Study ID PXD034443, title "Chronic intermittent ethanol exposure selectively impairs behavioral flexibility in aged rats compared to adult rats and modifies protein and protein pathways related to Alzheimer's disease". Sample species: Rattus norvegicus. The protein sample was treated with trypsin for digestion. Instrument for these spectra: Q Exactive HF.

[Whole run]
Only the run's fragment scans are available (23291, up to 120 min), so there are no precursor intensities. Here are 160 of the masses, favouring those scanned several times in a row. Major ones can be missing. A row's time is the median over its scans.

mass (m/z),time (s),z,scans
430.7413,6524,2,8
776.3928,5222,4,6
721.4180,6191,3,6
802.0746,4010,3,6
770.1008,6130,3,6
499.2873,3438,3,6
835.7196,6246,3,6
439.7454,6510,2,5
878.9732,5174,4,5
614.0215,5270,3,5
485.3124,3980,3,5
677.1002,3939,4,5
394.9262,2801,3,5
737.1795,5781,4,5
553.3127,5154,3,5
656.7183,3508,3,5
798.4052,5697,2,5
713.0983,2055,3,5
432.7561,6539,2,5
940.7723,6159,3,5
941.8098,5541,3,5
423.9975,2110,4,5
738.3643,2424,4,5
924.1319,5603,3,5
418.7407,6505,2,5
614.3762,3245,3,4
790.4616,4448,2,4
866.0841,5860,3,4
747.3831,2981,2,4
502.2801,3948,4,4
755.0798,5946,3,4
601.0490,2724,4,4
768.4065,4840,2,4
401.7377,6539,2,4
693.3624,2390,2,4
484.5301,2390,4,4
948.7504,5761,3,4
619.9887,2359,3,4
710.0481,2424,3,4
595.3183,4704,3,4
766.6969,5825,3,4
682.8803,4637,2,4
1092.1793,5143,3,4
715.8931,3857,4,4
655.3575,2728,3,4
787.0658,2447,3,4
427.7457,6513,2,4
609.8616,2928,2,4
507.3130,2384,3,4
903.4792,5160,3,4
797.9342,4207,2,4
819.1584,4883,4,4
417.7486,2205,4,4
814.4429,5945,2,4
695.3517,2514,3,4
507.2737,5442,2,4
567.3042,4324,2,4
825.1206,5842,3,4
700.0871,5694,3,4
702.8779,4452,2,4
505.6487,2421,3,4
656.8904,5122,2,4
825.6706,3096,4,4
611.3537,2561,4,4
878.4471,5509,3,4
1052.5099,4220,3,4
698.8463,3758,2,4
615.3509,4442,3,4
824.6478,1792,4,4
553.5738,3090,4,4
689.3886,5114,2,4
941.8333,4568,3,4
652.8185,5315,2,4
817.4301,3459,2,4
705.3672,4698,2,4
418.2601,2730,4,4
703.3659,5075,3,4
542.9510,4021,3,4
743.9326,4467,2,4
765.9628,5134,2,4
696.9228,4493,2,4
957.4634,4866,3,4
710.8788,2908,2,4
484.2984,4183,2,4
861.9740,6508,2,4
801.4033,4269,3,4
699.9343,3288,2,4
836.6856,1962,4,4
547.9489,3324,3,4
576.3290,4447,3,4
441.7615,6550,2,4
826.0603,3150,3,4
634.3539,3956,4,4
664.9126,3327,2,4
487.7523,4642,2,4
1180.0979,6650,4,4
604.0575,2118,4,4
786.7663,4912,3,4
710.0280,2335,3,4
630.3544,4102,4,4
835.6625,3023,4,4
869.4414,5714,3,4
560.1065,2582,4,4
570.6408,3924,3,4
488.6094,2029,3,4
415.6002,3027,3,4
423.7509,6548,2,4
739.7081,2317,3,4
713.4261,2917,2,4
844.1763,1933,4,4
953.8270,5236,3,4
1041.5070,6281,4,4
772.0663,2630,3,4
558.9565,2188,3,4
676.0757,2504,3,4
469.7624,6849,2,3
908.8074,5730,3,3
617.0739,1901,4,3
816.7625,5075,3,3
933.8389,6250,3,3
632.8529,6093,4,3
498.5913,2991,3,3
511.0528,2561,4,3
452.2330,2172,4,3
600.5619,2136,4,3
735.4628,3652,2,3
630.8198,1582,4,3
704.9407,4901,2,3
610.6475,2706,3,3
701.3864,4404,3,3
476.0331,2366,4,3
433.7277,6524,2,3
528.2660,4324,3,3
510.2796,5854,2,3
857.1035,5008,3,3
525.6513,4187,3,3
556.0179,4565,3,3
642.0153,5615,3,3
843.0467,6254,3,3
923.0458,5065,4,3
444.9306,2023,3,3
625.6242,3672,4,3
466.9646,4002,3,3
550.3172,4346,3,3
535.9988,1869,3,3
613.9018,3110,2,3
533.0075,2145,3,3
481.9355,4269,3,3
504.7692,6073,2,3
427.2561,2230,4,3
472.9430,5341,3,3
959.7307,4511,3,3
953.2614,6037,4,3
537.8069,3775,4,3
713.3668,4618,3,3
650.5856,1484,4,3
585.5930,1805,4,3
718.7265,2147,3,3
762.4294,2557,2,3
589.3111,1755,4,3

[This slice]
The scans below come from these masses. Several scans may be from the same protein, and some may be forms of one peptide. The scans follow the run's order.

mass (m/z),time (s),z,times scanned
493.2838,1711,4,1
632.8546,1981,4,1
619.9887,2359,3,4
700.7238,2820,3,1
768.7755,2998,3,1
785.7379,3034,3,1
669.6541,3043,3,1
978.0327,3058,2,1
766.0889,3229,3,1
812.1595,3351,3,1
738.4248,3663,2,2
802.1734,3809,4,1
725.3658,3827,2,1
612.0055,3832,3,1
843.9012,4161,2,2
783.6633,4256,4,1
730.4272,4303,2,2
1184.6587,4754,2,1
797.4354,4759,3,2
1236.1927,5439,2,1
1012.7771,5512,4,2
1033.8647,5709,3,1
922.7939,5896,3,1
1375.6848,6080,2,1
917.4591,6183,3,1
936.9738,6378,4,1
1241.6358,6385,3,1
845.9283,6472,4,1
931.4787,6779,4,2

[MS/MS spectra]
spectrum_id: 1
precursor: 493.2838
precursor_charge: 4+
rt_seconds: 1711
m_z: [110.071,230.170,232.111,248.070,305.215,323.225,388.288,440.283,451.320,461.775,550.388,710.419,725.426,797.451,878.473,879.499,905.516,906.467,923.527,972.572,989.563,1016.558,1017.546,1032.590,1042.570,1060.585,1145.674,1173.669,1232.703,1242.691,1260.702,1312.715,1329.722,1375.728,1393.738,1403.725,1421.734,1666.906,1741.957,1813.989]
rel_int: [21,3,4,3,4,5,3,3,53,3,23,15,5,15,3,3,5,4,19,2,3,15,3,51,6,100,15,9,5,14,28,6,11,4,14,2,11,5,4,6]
Proposed peptide: (tmtpro)-YTRPTHLSC(cam)VK(tmtpro)
How sure: almost certain, 99%
Source protein: Microtubule-associated protein 2 (Map2, P15146)
What each peak is:
* 110.071 = imm. H
* 248.070 = SC(cam) internal
* 305.215 = intact tag
* 440.283 = a1
* 451.320 = y1
* 550.388 = y2
* 710.419 = y3
* 725.426 = b3
* 797.451 = y4
* 905.516 = b5-H2O
* 923.527 = b5
* 1032.590 = a6
* 1042.570 = b6-H2O
* 1060.585 = b6
* 1145.674 = a7
* 1173.669 = b7
* 1232.703 = a8
* 1242.691 = b8-H2O
* 1260.702 = b8

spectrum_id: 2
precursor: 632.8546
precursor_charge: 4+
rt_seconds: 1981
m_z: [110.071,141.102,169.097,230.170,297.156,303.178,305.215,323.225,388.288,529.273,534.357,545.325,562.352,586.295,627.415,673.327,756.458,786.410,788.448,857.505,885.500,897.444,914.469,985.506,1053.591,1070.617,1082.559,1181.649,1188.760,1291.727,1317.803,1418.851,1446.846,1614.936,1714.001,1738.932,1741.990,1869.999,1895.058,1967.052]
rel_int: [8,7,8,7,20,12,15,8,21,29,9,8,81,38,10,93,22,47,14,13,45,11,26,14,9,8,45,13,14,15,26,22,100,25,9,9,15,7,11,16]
Proposed peptide: K(tmtpro)EPPK(tmtpro)EEPAQLSGPEAGR
How sure: highly likely, 90%
Alternatives: (tmtpro)-KEPPK(tmtpro)EEPAQLSGPEAGR (less likely, 10%)
Too few site-determining ions to place the modification firmly.
Source protein: Protein PRRC2A (Prrc2a, Q6MG48)
What each peak is, taking the likeliest candidate:
* 141.102 = PA-CO internal
* 169.097 = PA internal
* 297.156 = PAQ internal
* 303.178 = y3
* 305.215 = intact tag
* 529.273 = y5
* 534.357 = a2
* 545.325 = b2-NH3
* 562.352 = b2
* 586.295 = y6
* 627.415 = PPK(tmtpro) internal
* 673.327 = y7
* 756.458 = b4
* 786.410 = y8
* 788.448 = PK(tmtpro)EE internal
* 885.500 = PPK(tmtpro)EE internal
* 897.444 = y9-NH3
* 914.469 = y9
* 985.506 = y10
* 1082.559 = y11
* 1188.760 = b5
* 1317.803 = b6
* 1418.851 = a7
* 1446.846 = b7
* 1614.936 = b9
* 1869.999 = y15
* 1967.052 = y16

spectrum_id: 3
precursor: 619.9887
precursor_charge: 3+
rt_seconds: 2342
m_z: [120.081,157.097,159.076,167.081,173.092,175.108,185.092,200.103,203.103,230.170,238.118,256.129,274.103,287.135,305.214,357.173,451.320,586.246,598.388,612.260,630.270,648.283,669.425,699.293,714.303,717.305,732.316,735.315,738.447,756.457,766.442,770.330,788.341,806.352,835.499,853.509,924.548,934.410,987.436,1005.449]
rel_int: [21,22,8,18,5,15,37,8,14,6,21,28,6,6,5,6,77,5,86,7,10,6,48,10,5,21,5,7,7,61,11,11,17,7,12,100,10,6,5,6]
Proposed peptide: TTATSGESAQAPSAFK(tmtpro)
How sure: almost certain, 99%
Source protein: Microtubule-associated protein 2 (Map2, P15146)
What each peak is:
* 120.081 = imm. F
* 159.076 = SA internal
* 173.092 = TA internal
* 175.108 = a2
* 185.092 = b2-H2O
* 200.103 = AQ internal
* 203.103 = b2
* 256.129 = b3-H2O
* 274.103 = SGE internal
* 287.135 = SAQ internal
* 305.214 = intact tag
* 357.173 = b4-H2O
* 451.320 = y1
* 598.388 = y2
* 630.270 = b7-H2O
* 648.283 = b7
* 669.425 = y3
* 717.305 = b8-H2O
* 735.315 = b8
* 738.447 = y4-H2O
* 756.457 = y4
* 788.341 = b9-H2O
* 806.352 = b9
* 835.499 = y5-H2O
* 853.509 = y5
* 924.548 = y6
* 934.410 = b10
* 987.436 = b11-H2O
* 1005.449 = b11

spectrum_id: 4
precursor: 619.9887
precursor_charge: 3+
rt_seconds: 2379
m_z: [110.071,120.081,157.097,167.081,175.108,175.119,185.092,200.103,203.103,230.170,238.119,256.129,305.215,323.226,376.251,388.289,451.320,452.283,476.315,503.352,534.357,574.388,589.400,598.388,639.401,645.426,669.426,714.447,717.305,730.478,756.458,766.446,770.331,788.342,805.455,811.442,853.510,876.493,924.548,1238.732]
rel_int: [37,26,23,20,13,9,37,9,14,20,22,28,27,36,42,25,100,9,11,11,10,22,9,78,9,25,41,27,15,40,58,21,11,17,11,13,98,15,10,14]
Same precursor as scan 3. The peaks in common include scan 3's b2, y1, y2, y3, y4, y5 and y6.
Proposed peptide: TTATSGESAQAPSAFK(tmtpro)
How sure: highly likely, 90%
Source protein: Microtubule-associated protein 2 (Map2, P15146)
What each peak is:
* 120.081 = imm. F
* 175.108 = a2
* 185.092 = b2-H2O
* 200.103 = AQ internal
* 203.103 = b2
* 256.129 = b3-H2O
* 305.215 = intact tag
* 451.320 = y1
* 598.388 = y2
* 669.426 = y3
* 717.305 = b8-H2O
* 756.458 = y4
* 788.342 = b9-H2O
* 853.510 = y5
* 924.548 = y6

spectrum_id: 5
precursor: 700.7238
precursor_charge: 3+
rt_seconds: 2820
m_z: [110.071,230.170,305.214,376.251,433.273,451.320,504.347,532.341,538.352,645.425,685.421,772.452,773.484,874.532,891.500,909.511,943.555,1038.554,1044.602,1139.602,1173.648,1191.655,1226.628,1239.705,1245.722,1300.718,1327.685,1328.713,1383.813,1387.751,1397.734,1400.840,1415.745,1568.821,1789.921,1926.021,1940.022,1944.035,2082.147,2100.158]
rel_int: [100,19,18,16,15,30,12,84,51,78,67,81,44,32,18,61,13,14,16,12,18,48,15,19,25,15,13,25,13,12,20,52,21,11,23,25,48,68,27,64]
Proposed peptide: (tmtpro)-AGVIQTSTEHSFSK(tmtpro)
How sure: almost certain, 99%
Source protein: a variant or close relative of Microtubule-associated protein 2 (Map2, P15146)
What each peak is:
* 110.071 = imm. H
* 305.214 = intact tag
* 376.251 = b1
* 433.273 = b2
* 451.320 = y1
* 504.347 = a3
* 532.341 = b3
* 538.352 = y2
* 645.425 = b4
* 685.421 = y3
* 772.452 = y4
* 773.484 = b5
* 874.532 = b6
* 891.500 = y5-H2O
* 909.511 = y5
* 943.555 = b7-H2O
* 1038.554 = y6
* 1044.602 = b8-H2O
* 1139.602 = y7
* 1173.648 = b9-H2O
* 1191.655 = b9
* 1226.628 = y8
* 1300.718 = a10
* 1327.685 = y9
* 1328.713 = b10
* 1387.751 = a11
* 1397.734 = b11-H2O
* 1415.745 = b11
* 1568.821 = y11
* 2100.158 = precursor

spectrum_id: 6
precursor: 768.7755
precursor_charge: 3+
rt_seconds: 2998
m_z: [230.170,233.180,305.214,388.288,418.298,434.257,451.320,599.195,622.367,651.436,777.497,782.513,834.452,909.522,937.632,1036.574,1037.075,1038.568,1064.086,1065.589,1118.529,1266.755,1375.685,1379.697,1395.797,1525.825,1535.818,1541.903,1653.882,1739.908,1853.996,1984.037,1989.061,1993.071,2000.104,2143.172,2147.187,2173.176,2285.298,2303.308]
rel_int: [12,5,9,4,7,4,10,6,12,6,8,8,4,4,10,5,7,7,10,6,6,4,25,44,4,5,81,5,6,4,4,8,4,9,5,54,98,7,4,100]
Proposed peptide: (tmtpro)-EETVAK(tmtpro)EEESLK(tmtpro)
How sure: highly likely, 85%
Source protein: Microtubule-associated protein 2 (Map2, P15146)
What each peak is:
* 305.214 = intact tag
* 434.257 = b1
* 451.320 = y1
* 651.436 = y3
* 834.452 = b5
* 909.522 = y5
* 1038.568 = y6
* 1266.755 = b6
* 1395.797 = b7
* 1541.903 = y8
* 1653.882 = b9
* 1853.996 = b11

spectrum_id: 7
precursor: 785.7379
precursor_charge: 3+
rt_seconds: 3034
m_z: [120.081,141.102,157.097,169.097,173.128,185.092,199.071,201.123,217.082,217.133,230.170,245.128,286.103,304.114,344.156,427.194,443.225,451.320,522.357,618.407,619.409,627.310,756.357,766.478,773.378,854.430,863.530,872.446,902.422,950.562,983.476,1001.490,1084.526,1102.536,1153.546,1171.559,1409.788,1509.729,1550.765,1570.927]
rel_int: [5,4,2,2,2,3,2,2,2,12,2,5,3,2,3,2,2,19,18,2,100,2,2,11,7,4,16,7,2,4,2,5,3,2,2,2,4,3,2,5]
Proposed peptide: VTGGQTTQVETSSESPFPAK(tmtpro)
How sure: almost certain, 99%
Source protein: Microtubule-associated protein 2 (Map2, P15146)
What each peak is:
* 120.081 = imm. F
* 141.102 = PA-CO internal
* 157.097 = SP-CO internal
* 169.097 = PA internal
* 173.128 = a2
* 185.092 = SP internal
* 199.071 = SE-H2O internal
* 201.123 = b2
* 217.082 = SE internal
* 217.133 = PF-CO internal
* 245.128 = PF internal
* 286.103 = SSE-H2O internal
* 304.114 = SSE internal
* 344.156 = TGGQ internal
* 443.225 = b5
* 451.320 = y1
* 522.357 = y2
* 619.409 = y3
* 627.310 = b7-H2O
* 756.357 = b8-NH3
* 766.478 = y4
* 773.378 = b8
* 854.430 = b9-H2O
* 863.530 = y5
* 872.446 = b9
* 950.562 = y6
* 983.476 = b10-H2O
* 1001.490 = b10
* 1084.526 = b11-H2O
* 1102.536 = b11
* 1171.559 = b12-H2O

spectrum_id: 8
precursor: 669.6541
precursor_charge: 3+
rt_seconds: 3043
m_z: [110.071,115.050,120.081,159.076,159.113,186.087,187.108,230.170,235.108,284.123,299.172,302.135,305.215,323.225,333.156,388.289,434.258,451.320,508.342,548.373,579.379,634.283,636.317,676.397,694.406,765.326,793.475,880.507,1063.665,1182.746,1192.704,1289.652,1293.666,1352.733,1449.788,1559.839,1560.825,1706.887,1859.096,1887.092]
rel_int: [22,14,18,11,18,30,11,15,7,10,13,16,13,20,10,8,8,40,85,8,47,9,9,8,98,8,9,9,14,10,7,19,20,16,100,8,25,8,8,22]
Proposed peptide: VSDFGQMASGM(ox)SVDAGK(tmtpro)
How sure: highly likely, 90%
Alternatives: VSDFGQM(ox)ASGMSVDAGK(tmtpro) (less likely, 5%)
Too few site-determining ions to place the modification firmly.
Source protein: Microtubule-associated protein 2 (Map2, P15146)
What each peak is, taking the likeliest candidate:
* 120.081 = imm. F
* 159.076 = AS internal
* 159.113 = a2
* 186.087 = GQ internal
* 187.108 = b2
* 284.123 = b3-H2O
* 302.135 = b3
* 305.215 = intact tag
* 333.156 = FGQ internal
* 451.320 = y1
* 508.342 = y2
* 579.379 = y3
* 634.283 = b6
* 676.397 = y4-H2O
* 694.406 = y4
* 765.326 = b7
* 793.475 = y5
* 880.507 = y6

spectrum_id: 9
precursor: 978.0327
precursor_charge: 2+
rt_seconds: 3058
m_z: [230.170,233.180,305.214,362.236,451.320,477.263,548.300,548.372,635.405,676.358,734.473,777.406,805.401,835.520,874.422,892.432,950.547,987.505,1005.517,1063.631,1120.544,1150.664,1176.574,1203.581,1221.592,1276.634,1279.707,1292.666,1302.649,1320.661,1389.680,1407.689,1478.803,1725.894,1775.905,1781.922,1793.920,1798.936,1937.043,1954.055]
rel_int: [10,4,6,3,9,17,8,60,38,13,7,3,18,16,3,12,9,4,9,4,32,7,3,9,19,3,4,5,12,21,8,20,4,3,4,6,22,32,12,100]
Proposed peptide: (tmtpro)-GN(deam)AQESLDTVSPK(tmtpro)
How sure: almost certain, 99%
Source protein: Microtubule-associated protein 2 (Map2, P15146)
What each peak is:
* 305.214 = intact tag
* 362.236 = b1
* 451.320 = y1
* 477.263 = b2
* 548.300 = b3
* 548.372 = y2
* 635.405 = y3
* 676.358 = b4
* 734.473 = y4
* 777.406 = a5
* 805.401 = b5
* 835.520 = y5
* 874.422 = b6-H2O
* 892.432 = b6
* 950.547 = y6
* 987.505 = b7-H2O
* 1005.517 = b7
* 1063.631 = y7
* 1120.544 = b8
* 1150.664 = y8
* 1203.581 = b9-H2O
* 1221.592 = b9
* 1279.707 = y9
* 1292.666 = a10
* 1302.649 = b10-H2O
* 1320.661 = b10
* 1389.680 = b11-H2O
* 1407.689 = b11
* 1478.803 = y11

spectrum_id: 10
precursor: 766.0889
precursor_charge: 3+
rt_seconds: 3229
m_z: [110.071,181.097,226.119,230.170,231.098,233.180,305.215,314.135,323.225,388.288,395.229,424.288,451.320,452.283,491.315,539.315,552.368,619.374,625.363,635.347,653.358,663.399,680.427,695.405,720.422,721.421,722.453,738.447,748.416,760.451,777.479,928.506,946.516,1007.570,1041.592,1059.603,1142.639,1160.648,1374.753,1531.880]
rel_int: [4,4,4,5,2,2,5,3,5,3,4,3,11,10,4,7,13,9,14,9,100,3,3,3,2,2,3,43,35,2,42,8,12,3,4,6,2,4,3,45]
Proposed peptide: (tmtpro)-SVQEPTLTETEPQTK(tmtpro)
How sure: almost certain, 99%
Source protein: Microtubule-associated protein 2 (Map2, P15146)
What each peak is:
* 305.215 = intact tag
* 451.320 = y1
* 491.315 = b2
* 552.368 = y2
* 619.374 = b3
* 663.399 = y3-NH3
* 680.427 = y3
* 720.422 = a4
* 748.416 = b4
* 760.451 = y4-NH3
* 777.479 = y4
* 928.506 = b6-H2O
* 946.516 = b6
* 1007.570 = y6
* 1041.592 = b7-H2O
* 1059.603 = b7
* 1142.639 = b8-H2O
* 1160.648 = b8

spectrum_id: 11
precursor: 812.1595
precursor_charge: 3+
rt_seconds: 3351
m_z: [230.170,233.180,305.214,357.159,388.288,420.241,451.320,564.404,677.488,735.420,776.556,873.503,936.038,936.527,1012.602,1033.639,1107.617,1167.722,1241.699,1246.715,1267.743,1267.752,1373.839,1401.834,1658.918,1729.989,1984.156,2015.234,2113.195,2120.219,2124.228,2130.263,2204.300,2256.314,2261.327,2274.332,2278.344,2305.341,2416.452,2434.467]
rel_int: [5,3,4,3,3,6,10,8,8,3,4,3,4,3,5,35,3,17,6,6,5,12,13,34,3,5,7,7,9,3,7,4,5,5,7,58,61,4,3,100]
Proposed peptide: (tmtpro)-DTLTK(tmtpro)PHPC(cam)VLLK(tmtpro)
How sure: almost certain, 99%
Source protein: Copine-6 (Cpne6, A6KH05)
What each peak is:
* 305.214 = intact tag
* 357.159 = PC(cam)V internal
* 420.241 = b1
* 451.320 = y1
* 564.404 = y2
* 677.488 = y3
* 735.420 = b4
* 776.556 = y4
* 936.038 = b11 2+
* 1033.639 = y6
* 1167.722 = b5
* 1267.752 = y8
* 1373.839 = a7
* 1401.834 = b7
* 1658.918 = b9
* 1984.156 = b12
* 2015.234 = y12
* 2434.467 = precursor

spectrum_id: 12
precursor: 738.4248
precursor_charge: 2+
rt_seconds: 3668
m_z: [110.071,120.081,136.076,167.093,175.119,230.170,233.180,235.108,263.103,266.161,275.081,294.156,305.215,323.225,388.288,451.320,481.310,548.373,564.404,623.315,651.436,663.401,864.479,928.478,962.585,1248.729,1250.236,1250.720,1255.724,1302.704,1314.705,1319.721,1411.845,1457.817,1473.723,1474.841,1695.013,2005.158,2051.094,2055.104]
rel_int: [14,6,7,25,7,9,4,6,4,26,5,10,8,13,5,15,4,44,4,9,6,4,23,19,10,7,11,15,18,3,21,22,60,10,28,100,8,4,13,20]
Proposed peptide: (tmtpro)-M(ox)FTIDPK(tmtpro)
How sure: highly likely, 90%
Source protein: Microtubule-associated protein 2 (Map2, P15146)
What each peak is:
* 120.081 = imm. F
* 305.215 = intact tag
* 451.320 = y1
* 548.373 = y2
* 663.401 = y3
* 864.479 = b5-CH4SO
* 928.478 = b5

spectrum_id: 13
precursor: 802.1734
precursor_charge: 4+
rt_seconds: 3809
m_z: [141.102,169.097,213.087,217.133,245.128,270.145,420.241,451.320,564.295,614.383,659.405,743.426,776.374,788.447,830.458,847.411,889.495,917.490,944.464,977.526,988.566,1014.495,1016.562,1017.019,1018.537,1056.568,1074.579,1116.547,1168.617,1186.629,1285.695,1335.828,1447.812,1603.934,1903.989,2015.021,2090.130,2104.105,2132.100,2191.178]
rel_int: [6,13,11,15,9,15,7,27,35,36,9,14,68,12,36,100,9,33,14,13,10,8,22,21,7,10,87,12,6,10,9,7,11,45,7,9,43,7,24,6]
Proposed peptide: (tmtpro)-DGSPDAPATPEK(tmtpro)EEVPFSEYK(tmtpro)
How sure: almost certain, 99%
Source protein: Microtubule-associated protein 2 (Map2, P15146)
What each peak is:
* 141.102 = AP-CO internal
* 169.097 = AP internal
* 213.087 = PD internal
* 217.133 = PF-CO internal
* 245.128 = PF internal
* 270.145 = PAT internal
* 420.241 = b1
* 451.320 = y1
* 564.295 = b3
* 614.383 = y2
* 659.405 = PEK(tmtpro) internal
* 743.426 = y3
* 776.374 = b5
* 788.447 = PEK(tmtpro)E internal
* 830.458 = y4
* 847.411 = b6
* 917.490 = PEK(tmtpro)EE internal
* 944.464 = b7
* 977.526 = y5
* 1016.562 = PEK(tmtpro)EEV internal
* 1017.019 = b14 2+
* 1056.568 = y6-H2O
* 1074.579 = y6
* 1116.547 = b9
* 1903.989 = b13
* 2015.021 = b14-H2O
* 2090.130 = y12
* 2104.105 = a15
* 2132.100 = b15
* 2191.178 = y13

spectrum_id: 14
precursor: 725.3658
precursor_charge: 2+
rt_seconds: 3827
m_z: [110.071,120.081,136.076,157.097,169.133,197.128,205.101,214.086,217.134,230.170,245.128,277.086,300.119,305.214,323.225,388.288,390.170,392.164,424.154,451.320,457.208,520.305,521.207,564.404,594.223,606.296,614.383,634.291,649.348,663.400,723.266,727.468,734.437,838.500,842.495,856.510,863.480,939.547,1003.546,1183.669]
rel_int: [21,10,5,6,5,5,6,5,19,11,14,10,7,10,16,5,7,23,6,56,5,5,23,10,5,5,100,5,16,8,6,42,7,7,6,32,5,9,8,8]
Proposed peptide: SDPFM(ox)EIYK(tmtpro)
How sure: almost certain, 99%
Source protein: Copine-6 (Cpne6, A6KH05)
What each peak is:
* 120.081 = imm. F
* 136.076 = imm. Y
* 217.134 = PF-CO internal
* 245.128 = PF internal
* 277.086 = M(ox)E internal
* 300.119 = b3
* 305.214 = intact tag
* 390.170 = M(ox)EI internal
* 392.164 = PFM(ox) internal
* 424.154 = FM(ox)E internal
* 451.320 = y1
* 521.207 = PFM(ox)E internal
* 594.223 = b5
* 614.383 = y2
* 634.291 = PFM(ox)EI internal
* 723.266 = b6
* 727.468 = y3
* 838.500 = y4-H2O
* 856.510 = y4
* 939.547 = y5-CH4SO
* 1003.546 = y5
* 1183.669 = y7-CH4SO

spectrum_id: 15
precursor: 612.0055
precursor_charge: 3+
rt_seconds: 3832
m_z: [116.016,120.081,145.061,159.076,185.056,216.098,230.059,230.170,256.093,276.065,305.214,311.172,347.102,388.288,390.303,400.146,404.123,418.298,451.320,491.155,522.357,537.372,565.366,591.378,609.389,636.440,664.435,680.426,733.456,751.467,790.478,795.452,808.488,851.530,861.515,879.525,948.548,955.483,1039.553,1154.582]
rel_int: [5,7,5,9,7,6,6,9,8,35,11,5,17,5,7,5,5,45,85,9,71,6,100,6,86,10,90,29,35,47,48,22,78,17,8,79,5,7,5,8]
Proposed peptide: (tmtpro)-LFVSGAC(cam)DASAK(tmtpro)
How sure: almost certain, 99%
Source protein: Guanine nucleotide-binding protein G(I)/G(S)/G(T) subunit beta-1 (Gnb1, P54311)
What each peak is:
* 120.081 = imm. F
* 145.061 = SG internal
* 159.076 = AS internal
* 216.098 = SGA internal
* 276.065 = C(cam)D internal
* 305.214 = intact tag
* 347.102 = AC(cam)D internal
* 390.303 = a1
* 404.123 = GAC(cam)D internal
* 418.298 = b1
* 451.320 = y1
* 522.357 = y2
* 537.372 = a2
* 565.366 = b2
* 591.378 = y3-H2O
* 609.389 = y3
* 636.440 = a3
* 664.435 = b3
* 680.426 = y4
* 733.456 = b4-H2O
* 751.467 = b4
* 790.478 = b5-H2O
* 795.452 = y5
* 808.488 = b5
* 851.530 = a6
* 861.515 = b6-H2O
* 879.525 = b6
* 955.483 = y6
* 1039.553 = b7
* 1154.582 = b8

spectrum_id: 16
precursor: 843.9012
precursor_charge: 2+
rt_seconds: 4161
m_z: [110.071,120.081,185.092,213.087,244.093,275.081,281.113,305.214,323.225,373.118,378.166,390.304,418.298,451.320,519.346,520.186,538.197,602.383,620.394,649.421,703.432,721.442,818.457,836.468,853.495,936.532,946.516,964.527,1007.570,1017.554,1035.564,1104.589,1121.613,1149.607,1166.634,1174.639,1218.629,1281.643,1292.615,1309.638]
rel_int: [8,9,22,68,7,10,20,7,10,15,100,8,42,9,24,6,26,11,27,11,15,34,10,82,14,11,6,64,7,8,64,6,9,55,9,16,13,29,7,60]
Proposed peptide: (tmtpro)-ITTTDQANC(cam)PDF
How sure: almost certain, 99%
Source protein: Apolipoprotein D (Apod, A6IRW7)
What each peak is:
* 120.081 = imm. F
* 185.092 = PD-CO internal
* 213.087 = PD internal
* 244.093 = DQ internal
* 275.081 = NC(cam) internal
* 281.113 = y2
* 305.214 = intact tag
* 373.118 = C(cam)PD internal
* 378.166 = y3
* 390.304 = a1
* 418.298 = b1
* 519.346 = b2
* 520.186 = y4-H2O
* 538.197 = y4
* 602.383 = b3-H2O
* 620.394 = b3
* 703.432 = b4-H2O
* 721.442 = b4
* 818.457 = b5-H2O
* 836.468 = b5
* 936.532 = a6
* 946.516 = b6-H2O
* 964.527 = b6
* 1007.570 = a7
* 1017.554 = b7-H2O
* 1035.564 = b7
* 1121.613 = a8
* 1149.607 = b8
* 1281.643 = a9
* 1292.615 = b9-NH3
* 1309.638 = b9

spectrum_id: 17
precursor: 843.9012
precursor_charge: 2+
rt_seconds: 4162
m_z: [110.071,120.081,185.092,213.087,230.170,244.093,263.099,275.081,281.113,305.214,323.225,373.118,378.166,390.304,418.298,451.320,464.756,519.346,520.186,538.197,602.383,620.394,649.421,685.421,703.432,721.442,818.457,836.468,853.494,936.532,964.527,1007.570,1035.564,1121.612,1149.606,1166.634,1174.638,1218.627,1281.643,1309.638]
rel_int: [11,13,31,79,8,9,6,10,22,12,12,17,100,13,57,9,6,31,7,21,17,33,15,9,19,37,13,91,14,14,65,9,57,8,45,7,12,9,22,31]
Same precursor as scan 16 and at about the same time. Shared peaks include scan 16's b5, b6, b7, b8, b9, y2, y3 and y4.
Proposed peptide: (tmtpro)-ITTTDQANC(cam)PDF
How sure: almost certain, 99%
Source protein: Apolipoprotein D (Apod, A6IRW7)
What each peak is:
* 120.081 = imm. F
* 185.092 = PD-CO internal
* 213.087 = PD internal
* 244.093 = DQ internal
* 263.099 = y2-H2O
* 275.081 = NC(cam) internal
* 281.113 = y2
* 305.214 = intact tag
* 373.118 = C(cam)PD internal
* 378.166 = y3
* 390.304 = a1
* 418.298 = b1
* 519.346 = b2
* 520.186 = y4-H2O
* 538.197 = y4
* 602.383 = b3-H2O
* 620.394 = b3
* 703.432 = b4-H2O
* 721.442 = b4
* 818.457 = b5-H2O
* 836.468 = b5
* 936.532 = a6
* 964.527 = b6
* 1007.570 = a7
* 1035.564 = b7
* 1121.612 = a8
* 1149.606 = b8
* 1281.643 = a9
* 1309.638 = b9

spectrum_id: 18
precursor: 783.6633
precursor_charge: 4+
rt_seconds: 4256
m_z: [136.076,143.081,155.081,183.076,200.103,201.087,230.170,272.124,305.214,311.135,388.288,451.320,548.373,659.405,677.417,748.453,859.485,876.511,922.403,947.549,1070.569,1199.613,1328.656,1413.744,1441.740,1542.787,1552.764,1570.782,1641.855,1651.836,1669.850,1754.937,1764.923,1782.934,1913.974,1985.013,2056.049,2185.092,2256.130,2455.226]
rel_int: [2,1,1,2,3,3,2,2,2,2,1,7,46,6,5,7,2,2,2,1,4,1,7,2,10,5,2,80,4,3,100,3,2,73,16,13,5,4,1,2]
Proposed peptide: (tmtpro)-RPYPHDEELEVLMAAEAQAEPK(tmtpro)
How sure: almost certain, 99%
Source protein: Microtubule-associated protein 2 (Map2, P15146)
What each peak is:
* 136.076 = imm. Y
* 143.081 = AA internal
* 183.076 = AE-H2O internal
* 200.103 = AQ internal
* 201.087 = AE internal
* 272.124 = AAE internal
* 305.214 = intact tag
* 451.320 = y1
* 548.373 = y2
* 659.405 = y3-H2O
* 677.417 = y3
* 748.453 = y4
* 859.485 = y5-NH3
* 876.511 = y5
* 947.549 = y6
* 1070.569 = b6
* 1199.613 = b7
* 1328.656 = b8
* 1413.744 = a9
* 1441.740 = b9
* 1542.787 = a10
* 1552.764 = b10-H2O
* 1570.782 = b10
* 1641.855 = a11
* 1651.836 = b11-H2O
* 1669.850 = b11
* 1754.937 = a12
* 1764.923 = b12-H2O
* 1782.934 = b12
* 1913.974 = b13
* 1985.013 = b14
* 2056.049 = b15
* 2185.092 = b16
* 2256.130 = b17
* 2455.226 = b19

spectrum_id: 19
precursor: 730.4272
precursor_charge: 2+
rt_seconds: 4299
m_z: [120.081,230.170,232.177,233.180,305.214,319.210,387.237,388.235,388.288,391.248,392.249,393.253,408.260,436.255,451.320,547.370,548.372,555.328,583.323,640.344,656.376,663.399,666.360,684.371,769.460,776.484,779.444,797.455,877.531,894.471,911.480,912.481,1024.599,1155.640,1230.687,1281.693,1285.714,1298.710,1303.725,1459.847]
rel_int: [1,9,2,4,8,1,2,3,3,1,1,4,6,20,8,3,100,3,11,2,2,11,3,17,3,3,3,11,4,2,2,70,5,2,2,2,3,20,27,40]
Compared with scan 12, the neutral mass is about 16.00 Da lighter. The peaks in common include scan 12's y1, y2 and y3. Shifted by that mass: scan 12's b5 to 912.481.
Proposed peptide: (tmtpro)-MFTIDPK(tmtpro)
How sure: almost certain, 99%
Source protein: Microtubule-associated protein 2 (Map2, P15146)
What each peak is:
* 120.081 = imm. F
* 305.214 = intact tag
* 408.260 = a1
* 436.255 = b1
* 451.320 = y1
* 548.372 = y2
* 555.328 = a2
* 583.323 = b2
* 656.376 = a3
* 663.399 = y3
* 666.360 = b3-H2O
* 684.371 = b3
* 769.460 = a4
* 776.484 = y4
* 779.444 = b4-H2O
* 797.455 = b4
* 877.531 = y5
* 894.471 = b5-H2O
* 912.481 = b5
* 1024.599 = y6
* 1459.847 = precursor

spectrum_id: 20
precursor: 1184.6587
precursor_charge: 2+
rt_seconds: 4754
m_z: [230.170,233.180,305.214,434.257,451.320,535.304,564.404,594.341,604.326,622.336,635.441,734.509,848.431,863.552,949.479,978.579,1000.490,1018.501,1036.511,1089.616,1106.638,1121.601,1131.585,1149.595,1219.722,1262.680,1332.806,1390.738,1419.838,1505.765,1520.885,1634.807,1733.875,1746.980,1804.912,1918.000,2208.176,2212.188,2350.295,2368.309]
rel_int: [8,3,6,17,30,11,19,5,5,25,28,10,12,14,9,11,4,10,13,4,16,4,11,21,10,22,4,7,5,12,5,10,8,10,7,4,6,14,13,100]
Proposed peptide: (tmtpro)-ETSPETSLIQDEVALK(tmtpro)
How sure: almost certain, 99%
Source protein: Microtubule-associated protein 2 (Map2, P15146)
What each peak is:
* 305.214 = intact tag
* 434.257 = b1
* 451.320 = y1
* 535.304 = b2
* 564.404 = y2
* 594.341 = a3
* 604.326 = b3-H2O
* 622.336 = b3
* 635.441 = y3
* 734.509 = y4
* 848.431 = b5
* 863.552 = y5
* 949.479 = b6
* 978.579 = y6
* 1018.501 = b7-H2O
* 1036.511 = b7
* 1089.616 = y7-NH3
* 1106.638 = y7
* 1121.601 = a8
* 1131.585 = b8-H2O
* 1149.595 = b8
* 1219.722 = y8
* 1262.680 = b9
* 1332.806 = y9
* 1390.738 = b10
* 1419.838 = y10
* 1505.765 = b11
* 1520.885 = y11
* 1634.807 = b12
* 1733.875 = b13
* 1746.980 = y13
* 1804.912 = b14
* 1918.000 = b15
* 2368.309 = precursor

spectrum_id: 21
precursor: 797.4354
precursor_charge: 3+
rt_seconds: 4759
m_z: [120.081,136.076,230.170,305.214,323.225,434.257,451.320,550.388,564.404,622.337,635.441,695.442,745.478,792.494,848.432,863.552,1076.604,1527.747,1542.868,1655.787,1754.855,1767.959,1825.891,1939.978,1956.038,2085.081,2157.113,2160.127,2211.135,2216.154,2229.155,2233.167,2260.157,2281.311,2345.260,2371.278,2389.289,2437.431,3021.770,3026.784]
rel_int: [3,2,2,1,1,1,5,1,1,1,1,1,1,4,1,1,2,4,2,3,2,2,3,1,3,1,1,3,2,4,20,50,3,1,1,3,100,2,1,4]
Proposed peptide: (tmtpro)-ETSPETSLIQDEVALK(tmtpro) + a sodium ion in place of a proton (+21.982 Da) (site open)
How sure: about even, 40%
Source protein: Microtubule-associated protein 2 (Map2, P15146), if the peptide is right
What each peak is:
* 305.214 = intact tag
* 434.257 = b1
* 451.320 = y1
* 564.404 = y2
* 622.337 = b3
* 635.441 = y3
* 848.432 = b5
* 863.552 = y5
* 1527.747 = b11
* 1542.868 = y11
* 1939.978 = b15

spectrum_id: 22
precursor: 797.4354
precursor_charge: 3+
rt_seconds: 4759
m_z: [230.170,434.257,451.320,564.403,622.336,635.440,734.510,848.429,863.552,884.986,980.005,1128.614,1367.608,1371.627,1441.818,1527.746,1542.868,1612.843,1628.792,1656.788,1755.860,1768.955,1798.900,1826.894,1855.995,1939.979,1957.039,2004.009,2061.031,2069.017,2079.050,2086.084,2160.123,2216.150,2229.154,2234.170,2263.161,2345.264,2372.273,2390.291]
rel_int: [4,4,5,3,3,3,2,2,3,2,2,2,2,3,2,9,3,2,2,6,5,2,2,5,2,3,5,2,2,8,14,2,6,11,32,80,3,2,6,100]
Compared with scan 20, the neutral mass is about 21.98 Da heavier. Shared peaks include scan 20's b1, b3, b5, y1, y2, y3, y4 and y5. Moved by the same mass: scan 20's b11 to 1527.746, b12 to 1656.788, b13 to 1755.860, b14 to 1826.894, b15 to 1939.979.
Proposed peptide: (tmtpro)-ETSPETSLIQDEVALK(tmtpro) + a sodium ion in place of a proton (+21.982 Da) (site open)
How sure: highly likely, 90%
Source protein: Microtubule-associated protein 2 (Map2, P15146)
What each peak is:
* 434.257 = b1
* 451.320 = y1
* 564.403 = y2
* 622.336 = b3
* 635.440 = y3
* 734.510 = y4
* 848.429 = b5
* 863.552 = y5
* 884.986 = y13 2+
* 1128.614 = y7
* 1441.818 = y10
* 1527.746 = b11
* 1542.868 = y11
* 1628.792 = a12
* 1656.788 = b12
* 1755.860 = b13
* 1768.955 = y13
* 1798.900 = a14
* 1826.894 = b14
* 1855.995 = y14
* 1939.979 = b15
* 1957.039 = y15
* 2390.291 = precursor

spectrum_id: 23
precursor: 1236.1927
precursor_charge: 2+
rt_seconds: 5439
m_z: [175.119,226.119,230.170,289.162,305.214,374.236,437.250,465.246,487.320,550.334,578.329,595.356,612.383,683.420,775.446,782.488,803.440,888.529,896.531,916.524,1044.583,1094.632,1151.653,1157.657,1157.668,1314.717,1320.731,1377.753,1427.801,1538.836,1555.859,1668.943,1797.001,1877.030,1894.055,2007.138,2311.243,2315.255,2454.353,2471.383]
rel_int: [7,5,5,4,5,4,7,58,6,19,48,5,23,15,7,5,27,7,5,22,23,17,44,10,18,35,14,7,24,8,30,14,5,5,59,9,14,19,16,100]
Proposed peptide: (tmtpro)-C(cam)LPQIQLYGPTNVAPIINR
How sure: almost certain, 99%
Source protein: Copine-6 (Cpne6, A6KH05)
What each peak is:
* 175.119 = y1
* 226.119 = PQ internal
* 289.162 = y2
* 305.214 = intact tag
* 437.250 = a1
* 465.246 = b1
* 550.334 = a2
* 578.329 = b2
* 595.356 = y5-NH3
* 612.383 = y5
* 683.420 = y6
* 775.446 = a4
* 782.488 = y7
* 803.440 = b4
* 888.529 = a5
* 896.531 = y8
* 916.524 = b5
* 1044.583 = b6
* 1094.632 = y10
* 1151.653 = y11
* 1157.668 = b7
* 1314.717 = y12
* 1320.731 = b8
* 1377.753 = b9
* 1427.801 = y13
* 1538.836 = y14-NH3
* 1555.859 = y14
* 1668.943 = y15
* 1797.001 = y16
* 1877.030 = y17-NH3
* 1894.055 = y17
* 2007.138 = y18
* 2471.383 = precursor

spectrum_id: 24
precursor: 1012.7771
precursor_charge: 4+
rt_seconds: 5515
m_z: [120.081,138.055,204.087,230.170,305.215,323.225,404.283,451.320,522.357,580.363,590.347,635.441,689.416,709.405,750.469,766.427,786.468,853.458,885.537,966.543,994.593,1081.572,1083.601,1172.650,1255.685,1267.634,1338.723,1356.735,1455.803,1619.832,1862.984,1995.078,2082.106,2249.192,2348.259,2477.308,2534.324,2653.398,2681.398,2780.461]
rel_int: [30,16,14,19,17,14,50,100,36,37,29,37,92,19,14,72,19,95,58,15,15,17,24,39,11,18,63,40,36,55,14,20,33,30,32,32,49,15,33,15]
Proposed peptide: (tmtpro)-VADVPVSEATTVLGDVHSPAVEGFVGEN(deam)ISGEEK(tmtpro)
How sure: highly likely, 90%
Source protein: Microtubule-associated protein 2 (Map2, P15146)
What each peak is:
* 120.081 = imm. F
* 305.215 = intact tag
* 404.283 = b1
* 451.320 = y1
* 580.363 = y2
* 590.347 = b3
* 689.416 = b4
* 709.405 = y3
* 766.427 = y4
* 786.468 = b5
* 853.458 = y5
* 885.537 = b6
* 966.543 = y6
* 1081.572 = y7
* 1083.601 = b8-H2O
* 1172.650 = b9
* 1255.685 = b10-H2O
* 1267.634 = y9
* 1356.735 = b11-H2O
* 1455.803 = b12-H2O
* 1995.078 = b17
* 2082.106 = b18

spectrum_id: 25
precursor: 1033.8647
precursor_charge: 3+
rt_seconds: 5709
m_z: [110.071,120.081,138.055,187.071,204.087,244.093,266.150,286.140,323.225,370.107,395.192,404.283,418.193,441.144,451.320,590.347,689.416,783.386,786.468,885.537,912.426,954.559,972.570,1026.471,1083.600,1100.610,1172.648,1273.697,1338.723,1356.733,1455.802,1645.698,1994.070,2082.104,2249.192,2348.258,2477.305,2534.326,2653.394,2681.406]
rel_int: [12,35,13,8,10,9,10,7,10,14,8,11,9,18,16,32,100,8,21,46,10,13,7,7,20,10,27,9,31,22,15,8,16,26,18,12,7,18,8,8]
Relative to scan 24, this peptide measures about 948.51 Da lighter. The peaks in common include that scan's b1, b3, b4, b5, b6, b9 and b18.
Proposed peptide: (tmtpro)-VADVPVSEATTVLGDVHSPAVEGFVGEN
How sure: highly likely, 90%
Source protein: Microtubule-associated protein 2 (Map2, P15146)
What each peak is:
* 110.071 = imm. H
* 120.081 = imm. F
* 187.071 = AD internal
* 244.093 = y2-H2O
* 286.140 = ADV internal
* 404.283 = b1
* 418.193 = y4
* 590.347 = b3
* 689.416 = b4
* 786.468 = b5
* 885.537 = b6
* 954.559 = b7-H2O
* 972.570 = b7
* 1083.600 = b8-H2O
* 1172.648 = b9
* 1273.697 = b10
* 1356.733 = b11-H2O
* 1455.802 = b12-H2O
* 2082.104 = b18

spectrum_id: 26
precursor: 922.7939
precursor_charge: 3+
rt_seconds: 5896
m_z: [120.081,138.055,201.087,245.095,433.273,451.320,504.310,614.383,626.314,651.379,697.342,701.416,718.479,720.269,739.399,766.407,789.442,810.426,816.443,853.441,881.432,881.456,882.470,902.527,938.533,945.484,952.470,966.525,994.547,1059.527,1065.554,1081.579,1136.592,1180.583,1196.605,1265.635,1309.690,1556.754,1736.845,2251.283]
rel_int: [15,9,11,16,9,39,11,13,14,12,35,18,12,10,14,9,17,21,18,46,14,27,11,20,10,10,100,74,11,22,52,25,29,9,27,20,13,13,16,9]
Proposed peptide: (tmtpro)-SM(ox)SINLPM(ox)SC(cam)LDSIALGFNFGR
How sure: almost certain, 99%
Source protein: Microtubule-associated protein 2 (Map2, P15146)
What each peak is:
* 120.081 = imm. F
* 626.314 = b3
* 697.342 = y6
* 720.269 = PM(ox)SC(cam)LD internal
* 739.399 = b4
* 789.442 = b5-CH4SO
* 810.426 = y7
* 853.441 = b5
* 881.456 = y8
* 902.527 = b6-CH4SO
* 938.533 = a6
* 966.525 = b6
* 994.547 = y9
* 1081.579 = y10
* 1196.605 = y11
* 1309.690 = y12
* 1556.754 = y14
* 1736.845 = y16-CH4SO
Likely co-fragmented peptide: (tmtpro)-QAFDDAIAELDTLNEDSYK(tmtpro), 3+, precursor 922.80. Ions: y1 451.320, b2 504.310, y2 614.383, b3 651.379, y3 701.416, b4 766.407, y4 816.443, b5 881.432, y5 945.484, b6 952.470, y6 1059.527, b7 1065.554, b8 1136.592, b9 1265.635

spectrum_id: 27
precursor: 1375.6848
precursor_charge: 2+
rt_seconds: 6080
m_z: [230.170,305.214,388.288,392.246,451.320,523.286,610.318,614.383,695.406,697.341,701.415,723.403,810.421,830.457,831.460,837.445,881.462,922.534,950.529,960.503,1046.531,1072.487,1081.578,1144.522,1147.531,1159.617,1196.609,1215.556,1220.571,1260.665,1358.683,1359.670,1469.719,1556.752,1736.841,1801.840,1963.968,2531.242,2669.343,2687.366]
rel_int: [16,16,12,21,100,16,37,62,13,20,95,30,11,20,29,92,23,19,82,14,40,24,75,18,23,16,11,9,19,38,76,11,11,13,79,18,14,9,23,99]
Compared with scan 26, the neutral mass is about 16.00 Da lighter. Shared peaks include that scan's y6, y7, y8, y10, y11 and y14. Shifted by that mass: scan 26's b3 to 610.318, b4 to 723.403, b5 to 837.445, b6 to 950.529.
Proposed peptide: (tmtpro)-SMSINLPM(ox)SC(cam)LDSIALGFNFGR
How sure: almost certain, 99%
Source protein: Microtubule-associated protein 2 (Map2, P15146)
What each peak is:
* 305.214 = intact tag
* 392.246 = b1
* 523.286 = b2
* 610.318 = b3
* 695.406 = a4
* 697.341 = y6
* 723.403 = b4
* 810.421 = y7
* 837.445 = b5
* 881.462 = y8
* 922.534 = a6
* 950.529 = b6
* 1081.578 = y10
* 1196.609 = y11
* 1469.719 = y13
* 1556.752 = y14
* 1736.841 = y16-CH4SO
* 1963.968 = y18-CH4SO

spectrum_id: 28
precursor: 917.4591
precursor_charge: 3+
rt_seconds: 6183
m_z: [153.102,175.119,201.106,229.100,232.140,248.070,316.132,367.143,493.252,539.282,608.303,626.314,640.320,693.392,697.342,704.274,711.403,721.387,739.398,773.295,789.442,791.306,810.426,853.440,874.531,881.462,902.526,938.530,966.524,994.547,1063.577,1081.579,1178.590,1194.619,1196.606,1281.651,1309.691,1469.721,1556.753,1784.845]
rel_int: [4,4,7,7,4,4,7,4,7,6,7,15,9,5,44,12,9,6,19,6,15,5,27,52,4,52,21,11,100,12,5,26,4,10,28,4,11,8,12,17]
The same neutral mass as scan 27, at another charge, but 2 min later. A modification may sit on another residue here, which would move the fragments between the two sites. Shared peaks include that scan's y6, y7, y8, y10, y11, y13 and y14.
Proposed peptide: (tmtpro)-SM(ox)SINLPMSC(cam)LDSIALGFNFGR
How sure: almost certain, 99%
Source protein: Microtubule-associated protein 2 (Map2, P15146)
What each peak is:
* 175.119 = y1
* 201.106 = PM-CO internal
* 229.100 = PM internal
* 232.140 = y2
* 248.070 = SC(cam) internal
* 316.132 = PMS internal
* 493.252 = y4
* 539.282 = b2
* 608.303 = b3-H2O
* 626.314 = b3
* 640.320 = y5
* 697.342 = y6
* 704.274 = PMSC(cam)LD internal
* 711.403 = a4
* 721.387 = b4-H2O
* 739.398 = b4
* 789.442 = b5-CH4SO
* 810.426 = y7
* 853.440 = b5
* 881.462 = y8
* 902.526 = b6-CH4SO
* 938.530 = a6
* 966.524 = b6
* 994.547 = y9
* 1063.577 = b7
* 1081.579 = y10
* 1178.590 = y11-H2O
* 1194.619 = b8
* 1196.606 = y11
* 1281.651 = b9
* 1309.691 = y12
* 1469.721 = y13
* 1556.753 = y14
* 1784.845 = y16

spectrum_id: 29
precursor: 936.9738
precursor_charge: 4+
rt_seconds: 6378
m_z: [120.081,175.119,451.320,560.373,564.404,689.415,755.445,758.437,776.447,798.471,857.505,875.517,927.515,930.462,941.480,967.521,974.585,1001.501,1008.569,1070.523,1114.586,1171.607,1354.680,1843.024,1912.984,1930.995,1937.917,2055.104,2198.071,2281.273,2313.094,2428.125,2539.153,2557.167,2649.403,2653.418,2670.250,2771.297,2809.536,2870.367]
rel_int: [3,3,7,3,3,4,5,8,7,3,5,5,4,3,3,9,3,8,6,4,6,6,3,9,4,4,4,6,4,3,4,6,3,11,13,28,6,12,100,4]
Proposed peptide: no reliable match

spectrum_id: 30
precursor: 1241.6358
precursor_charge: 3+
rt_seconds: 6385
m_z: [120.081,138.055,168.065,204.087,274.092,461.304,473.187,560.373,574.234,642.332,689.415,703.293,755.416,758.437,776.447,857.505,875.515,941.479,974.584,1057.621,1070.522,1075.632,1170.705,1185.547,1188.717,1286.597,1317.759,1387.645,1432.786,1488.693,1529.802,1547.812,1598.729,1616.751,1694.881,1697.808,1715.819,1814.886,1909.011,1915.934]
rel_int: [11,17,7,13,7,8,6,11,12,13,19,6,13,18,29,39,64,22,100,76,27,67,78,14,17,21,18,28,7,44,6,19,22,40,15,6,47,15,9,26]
Proposed peptide: (tmtpro)-GVVESVVTIEDDFITVVQTTTDEGELGSHSVR
How sure: almost certain, 99%
Source protein: Microtubule-associated protein 2 (Map2, P15146)
What each peak is:
* 120.081 = imm. F
* 461.304 = b2
* 473.187 = IEDD internal
* 560.373 = b3
* 642.332 = y6
* 689.415 = b4
* 755.416 = y7
* 758.437 = b5-H2O
* 776.447 = b5
* 857.505 = b6-H2O
* 875.515 = b6
* 941.479 = y9
* 974.584 = b7
* 1057.621 = b8-H2O
* 1070.522 = y10
* 1075.632 = b8
* 1170.705 = b9-H2O
* 1185.547 = y11
* 1188.717 = b9
* 1286.597 = y12
* 1317.759 = b10
* 1387.645 = y13
* 1432.786 = b11
* 1488.693 = y14
* 1529.802 = b12-H2O
* 1547.812 = b12
* 1598.729 = y15-H2O
* 1616.751 = y15
* 1694.881 = b13
* 1697.808 = y16-H2O
* 1715.819 = y16
* 1814.886 = y17
* 1909.011 = b15
* 1915.934 = y18

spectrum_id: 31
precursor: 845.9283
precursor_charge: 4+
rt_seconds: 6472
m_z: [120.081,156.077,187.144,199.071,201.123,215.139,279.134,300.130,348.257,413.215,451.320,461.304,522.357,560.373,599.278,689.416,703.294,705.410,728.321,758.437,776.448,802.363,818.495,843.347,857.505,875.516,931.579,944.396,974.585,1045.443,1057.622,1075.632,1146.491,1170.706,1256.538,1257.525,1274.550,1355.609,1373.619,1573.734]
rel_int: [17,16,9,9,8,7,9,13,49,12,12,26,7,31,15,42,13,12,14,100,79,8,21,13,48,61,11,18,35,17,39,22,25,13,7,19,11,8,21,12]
Compared with scan 30, this peptide measures about 342.20 Da lighter. Shared peaks include that scan's b2, b3, b4, b5, b6, b7 and b8. Moved by the same mass: scan 30's y6 to 300.130 (y3 here), y7 to 413.215 (y4 here), y9 to 599.278 (y6 here), y10 to 728.321 (y7 here), y11 to 843.347 (y8 here).
Proposed peptide: (tmtpro)-GVVESVVTIEDDFITVVQTTTDEGELGSH
How sure: almost certain, 99%
Source protein: Microtubule-associated protein 2 (Map2, P15146)
What each peak is:
* 120.081 = imm. F
* 156.077 = y1
* 187.144 = TI-CO internal
* 201.123 = VT internal
* 215.139 = TI internal
* 300.130 = y3
* 413.215 = y4
* 461.304 = b2
* 560.373 = b3
* 599.278 = y6
* 689.416 = b4
* 728.321 = y7
* 758.437 = b5-H2O
* 776.448 = b5
* 843.347 = y8
* 857.505 = b6-H2O
* 875.516 = b6
* 944.396 = y9
* 974.585 = b7
* 1045.443 = y10
* 1057.622 = b8-H2O
* 1075.632 = b8
* 1146.491 = y11
* 1170.706 = b9-H2O
* 1256.538 = y12-H2O
* 1257.525 = y12-NH3
* 1274.550 = y12
* 1355.609 = y13-H2O
* 1373.619 = y13
* 1573.734 = y15

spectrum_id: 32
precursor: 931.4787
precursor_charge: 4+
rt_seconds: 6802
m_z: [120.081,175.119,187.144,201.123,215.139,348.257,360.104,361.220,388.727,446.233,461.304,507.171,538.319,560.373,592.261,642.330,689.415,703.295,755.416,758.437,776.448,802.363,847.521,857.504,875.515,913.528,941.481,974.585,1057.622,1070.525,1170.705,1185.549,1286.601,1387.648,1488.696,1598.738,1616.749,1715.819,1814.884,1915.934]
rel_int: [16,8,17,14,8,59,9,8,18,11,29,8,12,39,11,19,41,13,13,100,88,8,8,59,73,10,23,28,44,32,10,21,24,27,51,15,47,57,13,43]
Same neutral mass as scan 30, at another charge, but 7 min later. The peaks in common include scan 30's y11, y12, y13, y14, y15, y16, y17 and y18.
Proposed peptide: (tmtpro)-GVVESVVTIEDDFITVVQTTTDEGELGSHSVR
How sure: almost certain, 99%
Source protein: Microtubule-associated protein 2 (Map2, P15146)
What each peak is:
* 120.081 = imm. F
* 175.119 = y1
* 187.144 = TI-CO internal
* 201.123 = VT internal
* 215.139 = TI internal
* 360.104 = EDD internal
* 361.220 = y3
* 461.304 = b2
* 507.171 = EDDF internal
* 560.373 = b3
* 642.330 = y6
* 689.415 = b4
* 755.416 = y7
* 758.437 = b5-H2O
* 776.448 = b5
* 847.521 = a6
* 857.504 = b6-H2O
* 875.515 = b6
* 941.481 = y9
* 974.585 = b7
* 1057.622 = b8-H2O
* 1070.525 = y10
* 1170.705 = b9-H2O
* 1185.549 = y11
* 1286.601 = y12
* 1387.648 = y13
* 1488.696 = y14
* 1598.738 = y15-H2O
* 1616.749 = y15
* 1715.819 = y16
* 1814.884 = y17
* 1915.934 = y18

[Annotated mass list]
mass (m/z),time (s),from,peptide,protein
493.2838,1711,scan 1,(tmtpro)-YTRPTHLSC(cam)VK(tmtpro),Map2
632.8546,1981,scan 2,K(tmtpro)EPPK(tmtpro)EEPAQLSGPEAGR (site uncertain),Prrc2a
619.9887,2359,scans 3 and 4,TTATSGESAQAPSAFK(tmtpro),Map2
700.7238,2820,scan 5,(tmtpro)-AGVIQTSTEHSFSK(tmtpro),a variant or close relative of Map2
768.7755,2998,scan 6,(tmtpro)-EETVAK(tmtpro)EEESLK(tmtpro),Map2
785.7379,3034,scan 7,VTGGQTTQVETSSESPFPAK(tmtpro),Map2
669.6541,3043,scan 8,VSDFGQMASGM(ox)SVDAGK(tmtpro) (site uncertain),Map2
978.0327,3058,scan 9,(tmtpro)-GN(deam)AQESLDTVSPK(tmtpro),Map2
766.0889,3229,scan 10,(tmtpro)-SVQEPTLTETEPQTK(tmtpro),Map2
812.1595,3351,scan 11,(tmtpro)-DTLTK(tmtpro)PHPC(cam)VLLK(tmtpro),Cpne6
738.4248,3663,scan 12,(tmtpro)-M(ox)FTIDPK(tmtpro),Map2
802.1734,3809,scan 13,(tmtpro)-DGSPDAPATPEK(tmtpro)EEVPFSEYK(tmtpro),Map2
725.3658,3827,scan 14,SDPFM(ox)EIYK(tmtpro),Cpne6
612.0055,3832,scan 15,(tmtpro)-LFVSGAC(cam)DASAK(tmtpro),Gnb1
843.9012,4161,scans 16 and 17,(tmtpro)-ITTTDQANC(cam)PDF,Apod
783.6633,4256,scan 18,(tmtpro)-RPYPHDEELEVLMAAEAQAEPK(tmtpro),Map2
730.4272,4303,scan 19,(tmtpro)-MFTIDPK(tmtpro),Map2
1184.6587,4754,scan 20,(tmtpro)-ETSPETSLIQDEVALK(tmtpro),Map2
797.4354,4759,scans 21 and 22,(tmtpro)-ETSPETSLIQDEVALK(tmtpro) with a sodium ion in place of a proton (+21.982 Da) (unlocalised),Map2
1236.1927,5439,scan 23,(tmtpro)-C(cam)LPQIQLYGPTNVAPIINR,Cpne6
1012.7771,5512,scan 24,(tmtpro)-VADVPVSEATTVLGDVHSPAVEGFVGEN(deam)ISGEEK(tmtpro),Map2
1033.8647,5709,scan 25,(tmtpro)-VADVPVSEATTVLGDVHSPAVEGFVGEN,Map2
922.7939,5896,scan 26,(tmtpro)-SM(ox)SINLPM(ox)SC(cam)LDSIALGFNFGR,Map2
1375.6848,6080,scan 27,(tmtpro)-SMSINLPM(ox)SC(cam)LDSIALGFNFGR,Map2
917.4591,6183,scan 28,(tmtpro)-SM(ox)SINLPMSC(cam)LDSIALGFNFGR,Map2
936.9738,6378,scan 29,unknown,-
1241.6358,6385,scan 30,(tmtpro)-GVVESVVTIEDDFITVVQTTTDEGELGSHSVR,Map2
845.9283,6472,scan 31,(tmtpro)-GVVESVVTIEDDFITVVQTTTDEGELGSH,Map2
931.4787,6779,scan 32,(tmtpro)-GVVESVVTIEDDFITVVQTTTDEGELGSHSVR,Map2

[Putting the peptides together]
- Scans 1, 3, 4, 5, 6, 7, 8, 9, 10, 12, 13, 18, 19, 20, 22, 24, 25, 26, 27, 28, 30, 31 and 32: 17 peptides of Microtubule-associated protein 2 (Map2, P15146) or of its close relatives. Scan 21 may belong here too.
- Scans 11, 14 and 23: 3 peptides of Copine-6 (Cpne6, A6KH05). These scans cover residues 35-47, 172-180 and 400-418 of its 557 residues.